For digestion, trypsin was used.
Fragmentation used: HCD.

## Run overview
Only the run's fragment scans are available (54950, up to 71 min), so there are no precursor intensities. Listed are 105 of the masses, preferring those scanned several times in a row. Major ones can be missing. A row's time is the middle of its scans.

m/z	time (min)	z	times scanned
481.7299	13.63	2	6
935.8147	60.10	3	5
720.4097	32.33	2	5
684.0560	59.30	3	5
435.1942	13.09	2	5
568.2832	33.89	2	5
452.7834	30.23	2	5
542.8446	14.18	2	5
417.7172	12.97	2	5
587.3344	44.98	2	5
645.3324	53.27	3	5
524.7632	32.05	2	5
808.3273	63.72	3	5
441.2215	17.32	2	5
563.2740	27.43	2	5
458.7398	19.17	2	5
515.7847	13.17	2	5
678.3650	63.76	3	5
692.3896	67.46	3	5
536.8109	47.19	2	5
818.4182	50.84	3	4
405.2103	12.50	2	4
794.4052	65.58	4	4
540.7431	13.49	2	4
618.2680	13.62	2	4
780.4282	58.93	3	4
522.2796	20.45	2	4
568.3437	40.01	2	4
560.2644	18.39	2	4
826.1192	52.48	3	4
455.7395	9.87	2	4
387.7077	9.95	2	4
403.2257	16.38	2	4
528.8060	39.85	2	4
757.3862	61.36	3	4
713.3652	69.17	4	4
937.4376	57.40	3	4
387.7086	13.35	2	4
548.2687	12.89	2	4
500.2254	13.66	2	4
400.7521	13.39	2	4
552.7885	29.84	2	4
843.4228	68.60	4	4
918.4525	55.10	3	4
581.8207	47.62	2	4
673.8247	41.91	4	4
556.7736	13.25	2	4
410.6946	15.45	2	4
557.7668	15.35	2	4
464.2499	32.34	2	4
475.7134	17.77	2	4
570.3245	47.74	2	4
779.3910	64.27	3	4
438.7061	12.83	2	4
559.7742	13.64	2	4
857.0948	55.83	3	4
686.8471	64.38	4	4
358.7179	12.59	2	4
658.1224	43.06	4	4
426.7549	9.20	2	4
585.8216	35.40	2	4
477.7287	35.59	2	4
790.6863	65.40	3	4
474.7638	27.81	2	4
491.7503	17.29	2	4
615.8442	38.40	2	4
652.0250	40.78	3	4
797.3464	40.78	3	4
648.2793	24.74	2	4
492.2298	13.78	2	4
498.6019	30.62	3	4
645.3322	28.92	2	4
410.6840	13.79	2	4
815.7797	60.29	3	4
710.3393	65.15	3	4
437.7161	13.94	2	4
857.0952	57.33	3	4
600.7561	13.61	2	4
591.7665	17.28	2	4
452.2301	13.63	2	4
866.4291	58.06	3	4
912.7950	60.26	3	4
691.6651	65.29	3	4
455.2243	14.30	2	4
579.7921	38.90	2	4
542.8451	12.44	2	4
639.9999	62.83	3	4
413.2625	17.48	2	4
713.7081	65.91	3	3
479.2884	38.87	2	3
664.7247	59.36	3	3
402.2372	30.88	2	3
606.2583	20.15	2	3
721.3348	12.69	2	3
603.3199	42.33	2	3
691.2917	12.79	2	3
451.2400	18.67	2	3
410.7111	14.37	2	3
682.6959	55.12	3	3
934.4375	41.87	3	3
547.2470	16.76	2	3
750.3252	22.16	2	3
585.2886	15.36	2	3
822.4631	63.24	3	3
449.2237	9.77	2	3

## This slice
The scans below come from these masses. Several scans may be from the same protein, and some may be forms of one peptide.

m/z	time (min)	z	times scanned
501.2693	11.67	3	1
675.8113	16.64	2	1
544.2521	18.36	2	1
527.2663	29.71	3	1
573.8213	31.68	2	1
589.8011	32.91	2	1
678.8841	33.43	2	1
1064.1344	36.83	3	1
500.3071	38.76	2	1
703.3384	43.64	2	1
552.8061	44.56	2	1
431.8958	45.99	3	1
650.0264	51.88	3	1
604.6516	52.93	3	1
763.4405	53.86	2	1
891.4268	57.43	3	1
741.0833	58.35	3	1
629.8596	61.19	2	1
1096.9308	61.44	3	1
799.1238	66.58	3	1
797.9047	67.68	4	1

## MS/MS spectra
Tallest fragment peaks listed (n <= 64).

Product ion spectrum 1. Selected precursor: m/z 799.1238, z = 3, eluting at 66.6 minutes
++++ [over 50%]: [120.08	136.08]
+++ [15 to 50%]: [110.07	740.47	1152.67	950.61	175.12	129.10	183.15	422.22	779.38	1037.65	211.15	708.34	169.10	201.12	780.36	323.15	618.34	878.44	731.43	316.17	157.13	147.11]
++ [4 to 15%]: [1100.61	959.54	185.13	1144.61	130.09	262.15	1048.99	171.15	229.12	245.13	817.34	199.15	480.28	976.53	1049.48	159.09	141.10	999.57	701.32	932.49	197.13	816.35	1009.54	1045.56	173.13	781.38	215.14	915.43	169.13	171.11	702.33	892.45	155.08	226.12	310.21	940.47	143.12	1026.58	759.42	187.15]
Identified fragments: 175.12 y1 +R, 740.47 y6, 950.61 y8 +PI, 1037.65 y9 +S, 1152.67 y10 +D, 323.15 b3 +NAH, 422.22 b4 +V, 618.34 b6 +PV, 731.43 b7 +I, 959.54 b9 +LD, 1144.61 b12 +AGG, 1045.56 b21-H2O^2+, 310.21 internal PVI, 110.07 immonium H
Likeliest peptide: NAHVPVILDAGGVDSPIPLELLR (prob. 90%)

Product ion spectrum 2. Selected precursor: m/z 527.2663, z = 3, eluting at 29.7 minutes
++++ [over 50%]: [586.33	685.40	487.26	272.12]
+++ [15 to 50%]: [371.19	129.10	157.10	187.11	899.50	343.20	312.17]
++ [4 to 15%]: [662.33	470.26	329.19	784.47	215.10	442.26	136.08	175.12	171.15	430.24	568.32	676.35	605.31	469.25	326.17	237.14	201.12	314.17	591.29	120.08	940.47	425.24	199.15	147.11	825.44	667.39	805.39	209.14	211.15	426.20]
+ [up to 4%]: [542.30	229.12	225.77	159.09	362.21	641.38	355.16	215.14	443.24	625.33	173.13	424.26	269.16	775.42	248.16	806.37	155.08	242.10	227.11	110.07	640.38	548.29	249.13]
Identified fragments: 147.11 y1 +K, 248.16 y2 +T, 362.21 y3 +N, 548.29 y4 +W, 605.31 y5 +G, 676.35 y6 +A, 805.39 y7 +E, 237.14 b2 +HV, 591.29 b6, 662.33 b7 +A, 775.42 b8 +L, 129.10 y1-H2O, 209.14 a2, 110.07 immonium H, 159.09 immonium W
Likeliest peptide: HVPEGAALEAGWNTK (prob. 90%)

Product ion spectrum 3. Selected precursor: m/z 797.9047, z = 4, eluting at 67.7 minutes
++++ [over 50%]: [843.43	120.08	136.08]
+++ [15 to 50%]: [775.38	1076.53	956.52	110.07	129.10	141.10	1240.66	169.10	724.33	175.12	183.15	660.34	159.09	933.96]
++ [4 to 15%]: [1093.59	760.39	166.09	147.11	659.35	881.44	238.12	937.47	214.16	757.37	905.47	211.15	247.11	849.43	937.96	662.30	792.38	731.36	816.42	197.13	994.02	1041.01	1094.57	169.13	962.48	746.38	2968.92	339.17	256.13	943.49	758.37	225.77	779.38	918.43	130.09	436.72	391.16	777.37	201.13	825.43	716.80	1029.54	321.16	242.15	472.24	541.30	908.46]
Identified fragments: 175.12 y1 +R, 659.35 y6, 746.38 y7 +S, 843.43 y8 +P, 956.52 y9 +L, 1093.59 y10 +H, 1240.66 y11 +F, 816.42 y14^2+ +MM(ox)I, 937.47 y16^2+ +LE, 994.02 y17^2+ +L, 1029.54 y18^2+ +A, 247.11 b2 +VM(ox), 662.30 b5 +QTW, 775.38 b6 +L, 825.43 y8-H2O, 757.37 b6-H2O, 758.37 b6-NH3, 141.10 internal PA-CO, 169.10 internal PA, 183.15 internal LP-CO, 211.15 internal LP, 238.12 internal PAS-H2O, 256.13 internal PAS, 541.30 internal PASTAL, 110.07 immonium H, 120.08 immonium F, 159.09 immonium W
Likeliest peptide: VM(ox)QTWLPASTALLEMM(ox)IFHLPSPSTAQR (prob. 20%) / VM(ox)QTWLPASTALLEM(ox)MIFHLPSPSTAQR (prob. 20%)
The peaks do not settle the modification site.

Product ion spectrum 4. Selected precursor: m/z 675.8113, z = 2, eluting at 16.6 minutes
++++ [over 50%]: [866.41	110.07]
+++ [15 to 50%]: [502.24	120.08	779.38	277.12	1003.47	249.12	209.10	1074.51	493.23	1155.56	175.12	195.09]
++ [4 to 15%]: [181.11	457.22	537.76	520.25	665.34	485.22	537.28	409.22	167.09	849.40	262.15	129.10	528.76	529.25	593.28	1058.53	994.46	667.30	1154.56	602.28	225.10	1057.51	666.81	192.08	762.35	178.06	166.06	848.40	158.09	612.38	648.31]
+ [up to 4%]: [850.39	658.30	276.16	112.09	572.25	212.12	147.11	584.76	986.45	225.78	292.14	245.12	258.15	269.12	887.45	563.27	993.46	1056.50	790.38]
Identified fragments: 175.12 y1 +R, 262.15 y2 +S, 409.22 y3 +F, 537.28 y4 +Q, 665.34 y5 +Q, 779.38 y6 +N, 866.41 y7 +S, 1003.47 y8 +H, 502.24 y8^2+, 1074.51 y9 +A, 537.76 y9^2+, 602.28 y10^2+ +E, 277.12 b2 +FE, 485.22 b4 +AH, 572.25 b5 +S, 158.09 y1-NH3, 245.12 y2-NH3, 648.31 y5-NH3, 762.35 y6-NH3, 848.40 y7-H2O, 986.45 y8-NH3, 493.23 y8-H2O^2+, 1056.50 y9-H2O, 528.76 y9-H2O^2+, 529.25 y9-NH3^2+, 593.28 y10-H2O^2+, 249.12 a2, 457.22 a4, 666.81 precursor-H2O^2+, 667.30 precursor-NH3^2+, 181.11 internal AH-CO, 209.10 internal AH, 225.10 internal HS, 110.07 immonium H, 112.09 immonium R-NH3, 120.08 immonium F
Likeliest peptide: FEAHSNQQFSR (prob. 99%)

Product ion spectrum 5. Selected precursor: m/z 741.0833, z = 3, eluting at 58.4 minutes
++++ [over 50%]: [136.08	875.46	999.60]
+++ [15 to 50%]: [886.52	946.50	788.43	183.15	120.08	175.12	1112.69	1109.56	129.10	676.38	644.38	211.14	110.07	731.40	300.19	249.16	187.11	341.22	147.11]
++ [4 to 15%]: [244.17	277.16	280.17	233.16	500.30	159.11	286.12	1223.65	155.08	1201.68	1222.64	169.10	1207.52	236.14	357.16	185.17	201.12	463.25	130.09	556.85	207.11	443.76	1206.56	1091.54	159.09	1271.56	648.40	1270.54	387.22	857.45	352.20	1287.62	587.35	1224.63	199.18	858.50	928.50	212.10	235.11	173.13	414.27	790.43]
Identified fragments: 175.12 y1 +R, 587.35 y5, 644.38 y6 +G, 731.40 y7 +S, 788.43 y8 +G, 875.46 y9 +S, 946.50 y10 +A, 1109.56 y11 +Y, 1222.64 y12 +L, 352.20 b3 +LTH, 676.38 b6 +PNL, 387.22 b7^2+ +P, 886.52 b8 +L, 443.76 b8^2+, 999.60 b9 +I, 500.30 b9^2+, 1112.69 b10 +L, 556.85 b10^2+, 857.45 y9-H2O, 928.50 y10-H2O, 1091.54 y11-H2O, 183.15 internal LP-CO, 207.11 internal YA-CO, 211.14 internal LP, 212.10 internal PN, 235.11 internal YA, 249.16 internal LY-CO, 277.16 internal LY, 341.22 internal GGLL, 110.07 immonium H, 136.08 immonium Y, 1223.65 y12 isotope
Likeliest peptide: LTHPNLPLILYASGSGGLLER (prob. 99%)

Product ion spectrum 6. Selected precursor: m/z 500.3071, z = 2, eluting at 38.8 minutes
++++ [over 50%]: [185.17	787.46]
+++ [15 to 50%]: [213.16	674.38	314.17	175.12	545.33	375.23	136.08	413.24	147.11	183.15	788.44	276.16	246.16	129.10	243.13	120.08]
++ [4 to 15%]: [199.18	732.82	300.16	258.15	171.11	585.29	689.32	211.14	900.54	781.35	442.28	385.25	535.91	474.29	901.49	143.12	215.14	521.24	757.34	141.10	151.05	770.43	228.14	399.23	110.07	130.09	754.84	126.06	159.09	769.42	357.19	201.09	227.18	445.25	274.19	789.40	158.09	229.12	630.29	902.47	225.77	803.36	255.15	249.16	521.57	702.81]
Identified fragments: 147.11 y1 +K, 276.16 y2 +E, 375.23 y3 +V, 474.29 y4 +V, 545.33 y5 +A, 674.38 y6 +E, 787.46 y7 +L, 900.54 y8 +L, 213.16 b2 +VL, 129.10 y1-H2O, 130.09 y1-NH3, 258.15 y2-H2O, 770.43 y7-NH3, 185.17 a2, 143.12 internal AV-CO, 171.11 internal AV, 199.18 internal LL-CO, 201.09 internal EA, 215.14 internal LE-CO, 227.18 internal LL, 229.12 internal VE, 243.13 internal LE, 300.16 internal EAV, 314.17 internal LEA, 399.23 internal EAVV, 413.24 internal LEAV
Likeliest peptide: VLLEAVVEK (prob. 99%)

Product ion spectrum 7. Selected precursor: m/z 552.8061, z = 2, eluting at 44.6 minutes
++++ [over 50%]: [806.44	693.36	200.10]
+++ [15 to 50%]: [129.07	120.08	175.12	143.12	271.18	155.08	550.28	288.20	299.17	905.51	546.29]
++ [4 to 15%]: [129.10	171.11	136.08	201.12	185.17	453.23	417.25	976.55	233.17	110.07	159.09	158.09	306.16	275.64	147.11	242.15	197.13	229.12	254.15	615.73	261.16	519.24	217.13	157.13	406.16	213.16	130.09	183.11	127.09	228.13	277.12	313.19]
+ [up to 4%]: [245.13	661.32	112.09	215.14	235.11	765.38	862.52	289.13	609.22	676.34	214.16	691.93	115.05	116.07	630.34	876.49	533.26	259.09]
Identified fragments: 175.12 y1 +R, 288.20 y2 +I, 417.25 y3 +E, 546.29 y4 +E, 693.36 y5 +F, 806.44 y6 +I, 905.51 y7 +V, 976.55 y8 +A, 129.07 b2 +GA, 200.10 b3 +A, 299.17 b4 +V, 158.09 y1-NH3, 271.18 y2-NH3, 143.12 internal AV-CO, 171.11 internal AV, 185.17 internal VI-CO, 213.16 internal VI, 233.17 internal IF-CO, 242.15 internal AAV, 259.09 internal EE, 261.16 internal IF, 277.12 internal FE, 406.16 internal FEE, 519.24 internal IFEE, 112.09 immonium R-NH3, 120.08 immonium F
Likeliest peptide: GAAVIFEEIR (prob. 99%)

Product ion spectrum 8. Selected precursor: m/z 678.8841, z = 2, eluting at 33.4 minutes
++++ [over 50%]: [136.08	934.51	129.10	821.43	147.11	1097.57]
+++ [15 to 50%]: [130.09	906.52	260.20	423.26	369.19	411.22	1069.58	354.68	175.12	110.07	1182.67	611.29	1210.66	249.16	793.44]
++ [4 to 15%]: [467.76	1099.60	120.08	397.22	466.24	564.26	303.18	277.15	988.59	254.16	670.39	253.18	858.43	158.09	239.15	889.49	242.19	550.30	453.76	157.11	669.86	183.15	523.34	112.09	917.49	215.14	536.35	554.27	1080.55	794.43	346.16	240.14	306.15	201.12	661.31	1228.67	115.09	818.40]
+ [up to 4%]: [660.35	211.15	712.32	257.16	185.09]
Identified fragments: 147.11 y1 +K, 260.20 y2 +L, 423.26 y3 +Y, 536.35 y4 +I, 254.16 b2 +RP, 554.27 b5 +NGE, 611.29 b6 +G, 306.15 b6^2+, 354.68 b7^2+ +P, 821.43 b8 +L, 411.22 b8^2+, 934.51 b9 +I, 467.76 b9^2+, 1097.57 b10 +Y, 1210.66 b11 +L, 129.10 y1-H2O, 130.09 y1-NH3, 242.19 y2-H2O, 346.16 b7-NH3^2+, 917.49 b9-NH3, 1080.55 b10-NH3, 906.52 a9, 1069.58 a10, 1182.67 a11, 183.15 internal PL-CO, 211.15 internal PL, 249.16 internal IY-CO, 277.15 internal IY, 112.09 immonium R-NH3, 136.08 immonium Y
Likeliest peptide: RPNGEGPLIYLK (prob. 99%)

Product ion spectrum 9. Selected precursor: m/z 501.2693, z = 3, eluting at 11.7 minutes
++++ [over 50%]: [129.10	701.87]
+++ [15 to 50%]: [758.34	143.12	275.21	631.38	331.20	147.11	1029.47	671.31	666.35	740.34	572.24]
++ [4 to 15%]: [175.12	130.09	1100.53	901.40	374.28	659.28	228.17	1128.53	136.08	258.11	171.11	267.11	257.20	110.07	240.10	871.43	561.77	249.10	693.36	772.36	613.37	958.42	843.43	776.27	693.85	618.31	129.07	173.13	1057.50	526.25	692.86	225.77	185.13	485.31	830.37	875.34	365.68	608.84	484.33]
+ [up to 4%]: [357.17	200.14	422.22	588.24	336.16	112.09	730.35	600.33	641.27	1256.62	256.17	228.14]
Identified fragments: 147.11 y1 +K, 275.21 y2 +K, 374.28 y3 +V, 631.38 y5 +EQ, 608.84 y10^2+, 666.35 y11^2+ +D, 701.87 y12^2+ +A, 171.11 b2 +VA, 671.31 b6, 336.16 b6^2+, 758.34 b7 +S, 871.43 b8 +I, 1128.53 b10 +EQ, 129.10 y1-H2O, 130.09 y1-NH3, 257.20 y2-H2O, 485.31 y4-NH3, 613.37 y5-H2O, 600.33 y10-NH3^2+, 692.86 y12-H2O^2+, 693.36 y12-NH3^2+, 740.34 b7-H2O, 143.12 a2, 730.35 a7, 843.43 a8, 1100.53 a10, 200.14 internal QV-CO, 228.14 internal QV, 228.17 internal VK, 240.10 internal EQ-H2O, 258.11 internal EQ, 112.09 immonium R-NH3
Likeliest peptide: VADRNDSIEQVKK (prob. 99%)

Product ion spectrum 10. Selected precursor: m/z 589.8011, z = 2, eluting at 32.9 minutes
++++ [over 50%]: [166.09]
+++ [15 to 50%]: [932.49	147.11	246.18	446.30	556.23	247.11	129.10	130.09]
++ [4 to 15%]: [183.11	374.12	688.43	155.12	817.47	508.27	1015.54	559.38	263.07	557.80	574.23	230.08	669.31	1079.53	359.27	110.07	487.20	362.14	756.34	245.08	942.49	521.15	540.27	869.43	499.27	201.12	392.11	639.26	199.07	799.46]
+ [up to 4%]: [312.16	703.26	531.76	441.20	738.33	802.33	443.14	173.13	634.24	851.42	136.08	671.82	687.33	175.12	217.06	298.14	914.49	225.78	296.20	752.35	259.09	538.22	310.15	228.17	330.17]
Identified fragments: 147.11 y1 +K, 246.18 y2 +V, 359.27 y3 +I, 446.30 y4 +S, 559.38 y5 +L, 688.43 y6 +E, 817.47 y7 +E, 932.49 y8 +D, 1079.53 y9 +M(ox), 540.27 y9^2+, 247.11 b2 +VM(ox), 362.14 b3 +D, 129.10 y1-H2O, 130.09 y1-NH3, 228.17 y2-H2O, 799.46 y7-H2O, 914.49 y8-H2O, 1015.54 y9-CH4SO, 508.27 y9-CH4SO^2+, 531.76 y9-NH3^2+, 183.11 b2-CH4SO, 298.14 b3-CH4SO, 556.23 b5-CH4SO, 669.31 b6-CH4SO, 756.34 b7-CH4SO, 802.33 b7-H2O, 869.43 b8-CH4SO, 557.80 precursor-CH4SO^2+, 312.16 internal ELS-H2O, 330.17 internal ELS, 374.12 internal DEE, 392.11 internal M(ox)DE, 487.20 internal DEEL, 521.15 internal M(ox)DEE
Likeliest peptide: VM(ox)DEELSIVK (prob. 75%)

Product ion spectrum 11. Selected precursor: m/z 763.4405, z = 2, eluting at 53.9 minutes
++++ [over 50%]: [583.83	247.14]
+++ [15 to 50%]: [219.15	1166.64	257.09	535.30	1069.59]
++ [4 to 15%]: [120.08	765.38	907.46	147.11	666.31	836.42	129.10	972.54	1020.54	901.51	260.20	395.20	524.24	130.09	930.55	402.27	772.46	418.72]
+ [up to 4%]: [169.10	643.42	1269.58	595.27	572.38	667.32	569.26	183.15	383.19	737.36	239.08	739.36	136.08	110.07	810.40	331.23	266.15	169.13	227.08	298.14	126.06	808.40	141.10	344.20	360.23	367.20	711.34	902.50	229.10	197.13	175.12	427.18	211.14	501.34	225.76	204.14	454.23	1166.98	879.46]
Identified fragments: 147.11 y1 +K, 260.20 y2 +L, 331.23 y3 +A, 402.27 y4 +A, 501.34 y5 +V, 572.38 y6 +A, 643.42 y7 +A, 772.46 y8 +E, 901.51 y9 +E, 972.54 y10 +A, 1069.59 y11 +P, 535.30 y11^2+, 1166.64 y12 +P, 583.83 y12^2+, 247.14 b2 +VF, 360.23 b3 +I, 129.10 y1-H2O, 130.09 y1-NH3, 219.15 a2, 141.10 internal PA-CO, 169.10 internal PA, 183.15 internal IP-CO, 211.14 internal IP, 266.15 internal PPA, 298.14 internal PAE, 395.20 internal PPAE, 427.18 internal PAEE, 524.24 internal PPAEE, 569.26 internal PAEEAA, 120.08 immonium F
Likeliest peptide: VFIPPAEEAAVAALK (prob. 90%)

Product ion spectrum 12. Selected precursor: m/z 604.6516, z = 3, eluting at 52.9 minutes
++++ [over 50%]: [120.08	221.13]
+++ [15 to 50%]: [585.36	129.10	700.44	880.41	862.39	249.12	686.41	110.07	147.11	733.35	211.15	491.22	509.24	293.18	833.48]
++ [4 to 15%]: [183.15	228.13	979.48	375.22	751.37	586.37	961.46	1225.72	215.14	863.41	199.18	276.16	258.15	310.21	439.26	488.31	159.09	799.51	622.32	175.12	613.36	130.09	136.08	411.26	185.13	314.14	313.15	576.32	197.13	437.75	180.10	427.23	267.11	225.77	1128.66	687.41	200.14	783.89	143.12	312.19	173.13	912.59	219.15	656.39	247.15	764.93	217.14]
Identified fragments: 147.11 y1 +K, 276.16 y2 +E, 375.22 y3 +V, 488.31 y4 +L, 585.36 y5 +P, 293.18 y5^2+, 686.41 y6 +T, 833.48 y7 +F, 509.24 b4, 622.32 b5 +I, 751.37 b6 +E, 880.41 b7 +E, 979.48 b8 +V, 129.10 y1-H2O, 130.09 y1-NH3, 258.15 y2-H2O, 491.22 b4-H2O, 733.35 b6-H2O, 862.39 b7-H2O, 961.46 b8-H2O, 215.14 a2, 183.15 internal PL-CO, 211.15 internal PL, 219.15 internal VF-CO, 221.13 internal FT-CO, 247.15 internal VF, 249.12 internal FT, 267.11 internal EH, 310.21 internal PLV, 312.19 internal TPL, 411.26 internal TPLV, 439.26 internal PLVE, 110.07 immonium H, 120.08 immonium F
Likeliest peptide: ELEHIEEVFTPLVEK (prob. 99%)

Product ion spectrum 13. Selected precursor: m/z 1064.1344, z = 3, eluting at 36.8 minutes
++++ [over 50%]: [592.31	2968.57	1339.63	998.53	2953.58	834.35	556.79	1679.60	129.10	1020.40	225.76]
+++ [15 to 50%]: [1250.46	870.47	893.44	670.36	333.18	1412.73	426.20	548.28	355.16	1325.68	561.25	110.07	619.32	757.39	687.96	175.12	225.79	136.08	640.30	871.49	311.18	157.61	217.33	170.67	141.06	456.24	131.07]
Identified fragments: 333.18 y3 +GEK, 834.35 y8, 1020.40 y10 +AD, 1250.46 y12 +DD, 1679.60 y16, 670.36 b6, 757.39 b7 +S, 870.47 b8 +L, 998.53 b9 +Q, 556.79 b10^2+ +N, 592.31 b11^2+ +A, 1325.68 b13 +AA, 1412.73 b14 +S, 129.10 y1-H2O, 548.28 b10-NH3^2+, 619.32 b12-NH3^2+
Likeliest peptide: LREEAASLQNAAASVGENEDDADGDDDVGEK (prob. 90%)

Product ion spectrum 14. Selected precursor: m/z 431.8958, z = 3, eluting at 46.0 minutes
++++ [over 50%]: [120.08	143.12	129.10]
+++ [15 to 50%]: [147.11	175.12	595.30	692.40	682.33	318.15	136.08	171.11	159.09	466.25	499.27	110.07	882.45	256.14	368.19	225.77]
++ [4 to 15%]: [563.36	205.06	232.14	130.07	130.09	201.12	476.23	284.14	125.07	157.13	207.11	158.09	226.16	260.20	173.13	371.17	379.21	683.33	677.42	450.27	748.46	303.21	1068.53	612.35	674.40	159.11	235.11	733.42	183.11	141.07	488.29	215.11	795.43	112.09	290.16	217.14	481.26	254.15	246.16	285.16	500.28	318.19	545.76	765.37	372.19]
Identified fragments: 175.12 y1 +R, 232.14 y2 +G, 379.21 y3 +F, 466.25 y4 +S, 682.33 y6 +S(-h2o)F, 882.45 y8 +SL, 1068.53 y9 +W, 226.16 b2 +KP, 499.27 b4 +WS, 612.35 b5 +L, 158.09 y1-NH3, 215.11 y2-NH3, 595.30 y5-H2O, 481.26 b4-H2O, 371.17 internal PWS, 112.09 immonium R-NH3, 120.08 immonium F, 159.09 immonium W
Likeliest peptide: KPWSLS(-h2o)FSFGR (prob. 35%) / KPWSLSFS(-h2o)FGR (prob. 35%)
The peaks do not settle the modification site.

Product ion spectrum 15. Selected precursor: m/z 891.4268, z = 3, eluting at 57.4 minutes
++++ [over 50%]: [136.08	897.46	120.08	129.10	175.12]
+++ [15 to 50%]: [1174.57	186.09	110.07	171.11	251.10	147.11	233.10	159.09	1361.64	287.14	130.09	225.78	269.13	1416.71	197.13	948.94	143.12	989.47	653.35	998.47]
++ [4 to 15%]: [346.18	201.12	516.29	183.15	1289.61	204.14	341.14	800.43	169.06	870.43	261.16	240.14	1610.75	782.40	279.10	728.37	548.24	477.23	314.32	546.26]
Identified fragments: 175.12 y1 +R, 516.29 y4 +NNI, 653.35 y5 +H, 800.43 y6 +F, 1289.61 y10, 1610.75 y13 +SYA, 186.09 b2 +GQ, 287.14 b3 +T, 989.47 y17-NH3^2+, 169.06 b2-NH3, 269.13 b3-H2O, 201.12 internal LS, 233.10 internal TM, 251.10 internal SY, 261.16 internal LF, 346.18 internal TML, 110.07 immonium H, 120.08 immonium F, 136.08 immonium Y
Likeliest peptide: GQTMLFVGDLSYADNYPFHNNIR (prob. 90%)

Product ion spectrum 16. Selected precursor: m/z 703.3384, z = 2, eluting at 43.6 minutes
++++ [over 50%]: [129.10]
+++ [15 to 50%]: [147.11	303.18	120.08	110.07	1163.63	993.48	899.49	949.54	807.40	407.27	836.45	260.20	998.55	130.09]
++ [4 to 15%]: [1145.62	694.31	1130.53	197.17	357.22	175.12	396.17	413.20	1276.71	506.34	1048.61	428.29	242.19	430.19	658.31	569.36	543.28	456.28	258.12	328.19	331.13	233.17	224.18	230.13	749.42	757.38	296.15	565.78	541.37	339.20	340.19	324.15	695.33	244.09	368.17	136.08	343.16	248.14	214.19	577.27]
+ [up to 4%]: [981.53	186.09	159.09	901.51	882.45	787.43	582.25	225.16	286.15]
Identified fragments: 175.12 y1 +R, 303.18 y2 +Q, 694.31 y5 +FED, 807.40 y6 +L, 993.48 y7 +W, 1130.53 y8 +H, 565.78 y8^2+, 413.20 b3 +QFH, 286.15 y2-NH3, 258.12 b2-H2O, 396.17 b3-NH3, 582.25 b4-NH3, 695.33 b5-NH3, 248.14 a2, 110.07 immonium H, 120.08 immonium F, 159.09 immonium W
Likeliest peptide: QFHWLFEDQR (prob. 99%)
Probably mixed in: KLDVLSNEVFIK, 2+, precursor 702.91. Ions: 147.11 y1, 242.19 b2, 260.20 y2, 357.22 b3, 407.27 y3, 456.28 b4, 506.34 y4, 569.36 b5, 749.42 y6, 836.45 y7, 899.49 b8, 949.54 y8, 998.55 b9, 1048.61 y9, 1145.62 b10, 1163.63 y10, 1276.71 y11

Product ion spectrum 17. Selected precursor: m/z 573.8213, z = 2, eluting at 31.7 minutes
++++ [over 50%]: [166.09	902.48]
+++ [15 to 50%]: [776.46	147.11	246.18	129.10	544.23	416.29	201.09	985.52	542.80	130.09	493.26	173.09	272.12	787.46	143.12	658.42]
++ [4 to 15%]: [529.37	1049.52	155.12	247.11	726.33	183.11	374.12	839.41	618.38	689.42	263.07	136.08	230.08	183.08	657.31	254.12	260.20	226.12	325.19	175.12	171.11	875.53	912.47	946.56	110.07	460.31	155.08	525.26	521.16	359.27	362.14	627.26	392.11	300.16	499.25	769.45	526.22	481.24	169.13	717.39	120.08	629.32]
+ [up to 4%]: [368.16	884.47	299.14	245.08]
Identified fragments: 147.11 y1 +K, 260.20 y2 +L, 460.31 y4 +SI, 618.38 y6 +SA, 689.42 y7 +A, 776.46 y8 +S, 946.56 y10 +AV, 201.09 b2 +EA, 272.12 b3 +A, 129.10 y1-H2O, 130.09 y1-NH3, 183.08 b2-H2O, 254.12 b3-H2O, 173.09 a2
Likeliest peptide: EAAVSASASILK (prob. 99%)
Probably mixed in: VM(ox)DEELGIVK, 2+, precursor 574.80. Ions: 246.18 y2, 247.11 b2, 359.27 y3, 362.14 b3, 416.29 y4, 529.37 y5, 658.42 y6, 787.46 y7, 902.48 y8, 1049.52 y9

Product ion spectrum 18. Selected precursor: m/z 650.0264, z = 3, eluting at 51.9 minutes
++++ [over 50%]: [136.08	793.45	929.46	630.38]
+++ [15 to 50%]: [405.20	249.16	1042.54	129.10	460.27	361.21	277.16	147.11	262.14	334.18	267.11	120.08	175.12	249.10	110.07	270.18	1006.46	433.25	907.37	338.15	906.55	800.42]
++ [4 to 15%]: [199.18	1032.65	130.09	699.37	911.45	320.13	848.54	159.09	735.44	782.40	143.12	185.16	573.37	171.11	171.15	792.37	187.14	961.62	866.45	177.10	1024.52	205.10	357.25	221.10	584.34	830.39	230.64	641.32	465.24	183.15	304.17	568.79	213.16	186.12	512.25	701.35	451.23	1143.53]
Identified fragments: 147.11 y1 +K, 262.14 y2 +D, 361.21 y3 +V, 460.27 y4 +V, 573.37 y5 +I, 630.38 y6 +G, 793.45 y7 +Y, 584.34 b6, 699.37 b7 +D, 800.42 b8 +T, 929.46 b9 +E, 465.24 b9^2+, 1042.54 b10 +L, 130.09 y1-NH3, 782.40 b8-H2O, 911.45 b9-H2O, 129.10 a2, 186.12 a3, 143.12 internal GI-CO, 171.11 internal GI, 185.16 internal IV-CO, 213.16 internal IV, 249.16 internal IY-CO, 270.18 internal GIV, 277.16 internal IY, 334.18 internal IYG, 433.25 internal YGIV, 136.08 immonium Y
Likeliest peptide: VGGKLEDTELIYGIVVDK (prob. 99%)
Probably mixed in: EHALLAFTLGVK, 2+, precursor 649.88. Ions: 267.11 b2, 338.15 b3, 451.23 b4, 735.44 y7, 961.62 y9, 1032.65 y10

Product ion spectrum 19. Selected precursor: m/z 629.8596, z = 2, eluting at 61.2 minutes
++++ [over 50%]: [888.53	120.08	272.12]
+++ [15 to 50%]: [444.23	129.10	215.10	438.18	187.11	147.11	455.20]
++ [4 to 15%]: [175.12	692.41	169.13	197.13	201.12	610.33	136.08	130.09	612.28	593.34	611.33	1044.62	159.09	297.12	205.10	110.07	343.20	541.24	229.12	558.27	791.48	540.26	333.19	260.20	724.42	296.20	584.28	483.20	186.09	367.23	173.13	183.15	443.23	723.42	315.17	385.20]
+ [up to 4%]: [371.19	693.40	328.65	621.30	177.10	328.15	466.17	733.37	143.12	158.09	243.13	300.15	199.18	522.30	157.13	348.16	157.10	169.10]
Identified fragments: 175.12 y1 +R, 522.30 y4 +FSL, 593.34 y5 +A, 692.41 y6 +V, 791.48 y7 +V, 888.53 y8 +P, 1044.62 y10 +GV, 215.10 b2 +DV, 272.12 b3 +G, 371.19 b4 +V, 158.09 y1-NH3, 187.11 a2, 343.20 a4, 129.10 internal VG-CO, 157.10 internal VG, 169.13 internal VP-CO, 173.13 internal SL-CO, 197.13 internal VP, 201.12 internal SL, 296.20 internal VPV, 367.23 internal PVVA, 120.08 immonium F
Likeliest peptide: DVGVPVVAFSLR (prob. 99%)

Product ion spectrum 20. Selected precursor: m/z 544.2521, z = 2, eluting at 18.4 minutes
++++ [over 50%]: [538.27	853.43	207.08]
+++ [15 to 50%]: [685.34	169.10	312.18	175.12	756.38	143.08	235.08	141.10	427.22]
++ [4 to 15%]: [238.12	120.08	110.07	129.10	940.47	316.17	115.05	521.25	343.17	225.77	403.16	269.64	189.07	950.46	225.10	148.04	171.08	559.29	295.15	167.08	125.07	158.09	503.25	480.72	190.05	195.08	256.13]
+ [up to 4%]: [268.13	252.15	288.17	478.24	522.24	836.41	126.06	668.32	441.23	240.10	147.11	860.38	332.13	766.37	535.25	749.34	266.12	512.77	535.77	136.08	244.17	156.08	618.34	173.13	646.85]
Identified fragments: 175.12 y1 +R, 312.18 y2 +H, 441.23 y3 +E, 538.27 y4 +P, 269.64 y4^2+, 685.34 y5 +F, 343.17 y5^2+, 756.38 y6 +A, 853.43 y7 +P, 427.22 y7^2+, 940.47 y8 +S, 235.08 b2 +M(ox)S, 332.13 b3 +P, 403.16 b4 +A, 158.09 y1-NH3, 295.15 y2-NH3, 521.25 y4-NH3, 668.32 y5-NH3, 836.41 y7-NH3, 171.08 b2-CH4SO, 268.13 b3-CH4SO, 207.08 a2, 535.25 precursor-H2O^2+, 141.10 internal PA-CO, 169.10 internal PA, 238.12 internal SPA-H2O, 256.13 internal SPA, 316.17 internal PAF, 110.07 immonium H, 120.08 immonium F
Likeliest peptide: M(ox)SPAFPEHR (prob. 99%)

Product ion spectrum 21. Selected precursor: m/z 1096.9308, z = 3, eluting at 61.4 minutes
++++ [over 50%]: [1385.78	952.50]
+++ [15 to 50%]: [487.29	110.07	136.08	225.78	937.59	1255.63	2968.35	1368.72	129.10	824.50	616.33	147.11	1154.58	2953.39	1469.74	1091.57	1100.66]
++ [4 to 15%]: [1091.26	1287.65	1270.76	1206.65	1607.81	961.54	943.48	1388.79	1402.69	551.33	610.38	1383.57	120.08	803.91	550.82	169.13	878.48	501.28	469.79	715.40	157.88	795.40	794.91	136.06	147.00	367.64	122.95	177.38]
Identified fragments: 147.11 y1 +K, 487.29 y5, 616.33 y6 +E, 715.40 y7 +V, 878.48 y8 +Y, 1154.58 y10 +FE, 1255.63 y11 +T, 1368.72 y12 +L, 1469.74 y13 +T, 803.91 y14^2+ +H, 952.50 y17^2+ +PVT, 824.50 b8, 937.59 b9 +L, 1100.66 b10 +Y, 1270.76 b12 +AV, 1385.78 b13 +D, 129.10 y1-H2O, 794.91 y14-H2O^2+, 795.40 y14-NH3^2+, 943.48 y17-H2O^2+, 610.38 b6-H2O, 1091.26 precursor-NH3^3+, 110.07 immonium H, 120.08 immonium F, 136.08 immonium Y
Likeliest peptide: RLGVTTPVLYAVDPVTHTLTFEYVEGPSVK (prob. 90%)

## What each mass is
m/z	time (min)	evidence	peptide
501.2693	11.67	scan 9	VADRNDSIEQVKK
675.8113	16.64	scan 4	FEAHSNQQFSR
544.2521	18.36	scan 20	M(ox)SPAFPEHR
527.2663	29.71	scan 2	HVPEGAALEAGWNTK
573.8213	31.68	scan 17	EAAVSASASILK
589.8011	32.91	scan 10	VM(ox)DEELSIVK (uncertain)
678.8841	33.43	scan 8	RPNGEGPLIYLK
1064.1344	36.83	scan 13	LREEAASLQNAAASVGENEDDADGDDDVGEK
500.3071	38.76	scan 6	VLLEAVVEK
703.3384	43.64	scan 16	QFHWLFEDQR
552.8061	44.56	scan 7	GAAVIFEEIR
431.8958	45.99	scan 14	KPWSLS(-h2o)FSFGR (only a guess)
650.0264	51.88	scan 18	VGGKLEDTELIYGIVVDK
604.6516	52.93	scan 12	ELEHIEEVFTPLVEK
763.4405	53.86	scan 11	VFIPPAEEAAVAALK
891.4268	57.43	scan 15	GQTMLFVGDLSYADNYPFHNNIR
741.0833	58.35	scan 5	LTHPNLPLILYASGSGGLLER
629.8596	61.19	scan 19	DVGVPVVAFSLR
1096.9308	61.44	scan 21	RLGVTTPVLYAVDPVTHTLTFEYVEGPSVK
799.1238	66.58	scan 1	NAHVPVILDAGGVDSPIPLELLR
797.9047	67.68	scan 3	VM(ox)QTWLPASTALLEMM(ox)IFHLPSPSTAQR (only a guess)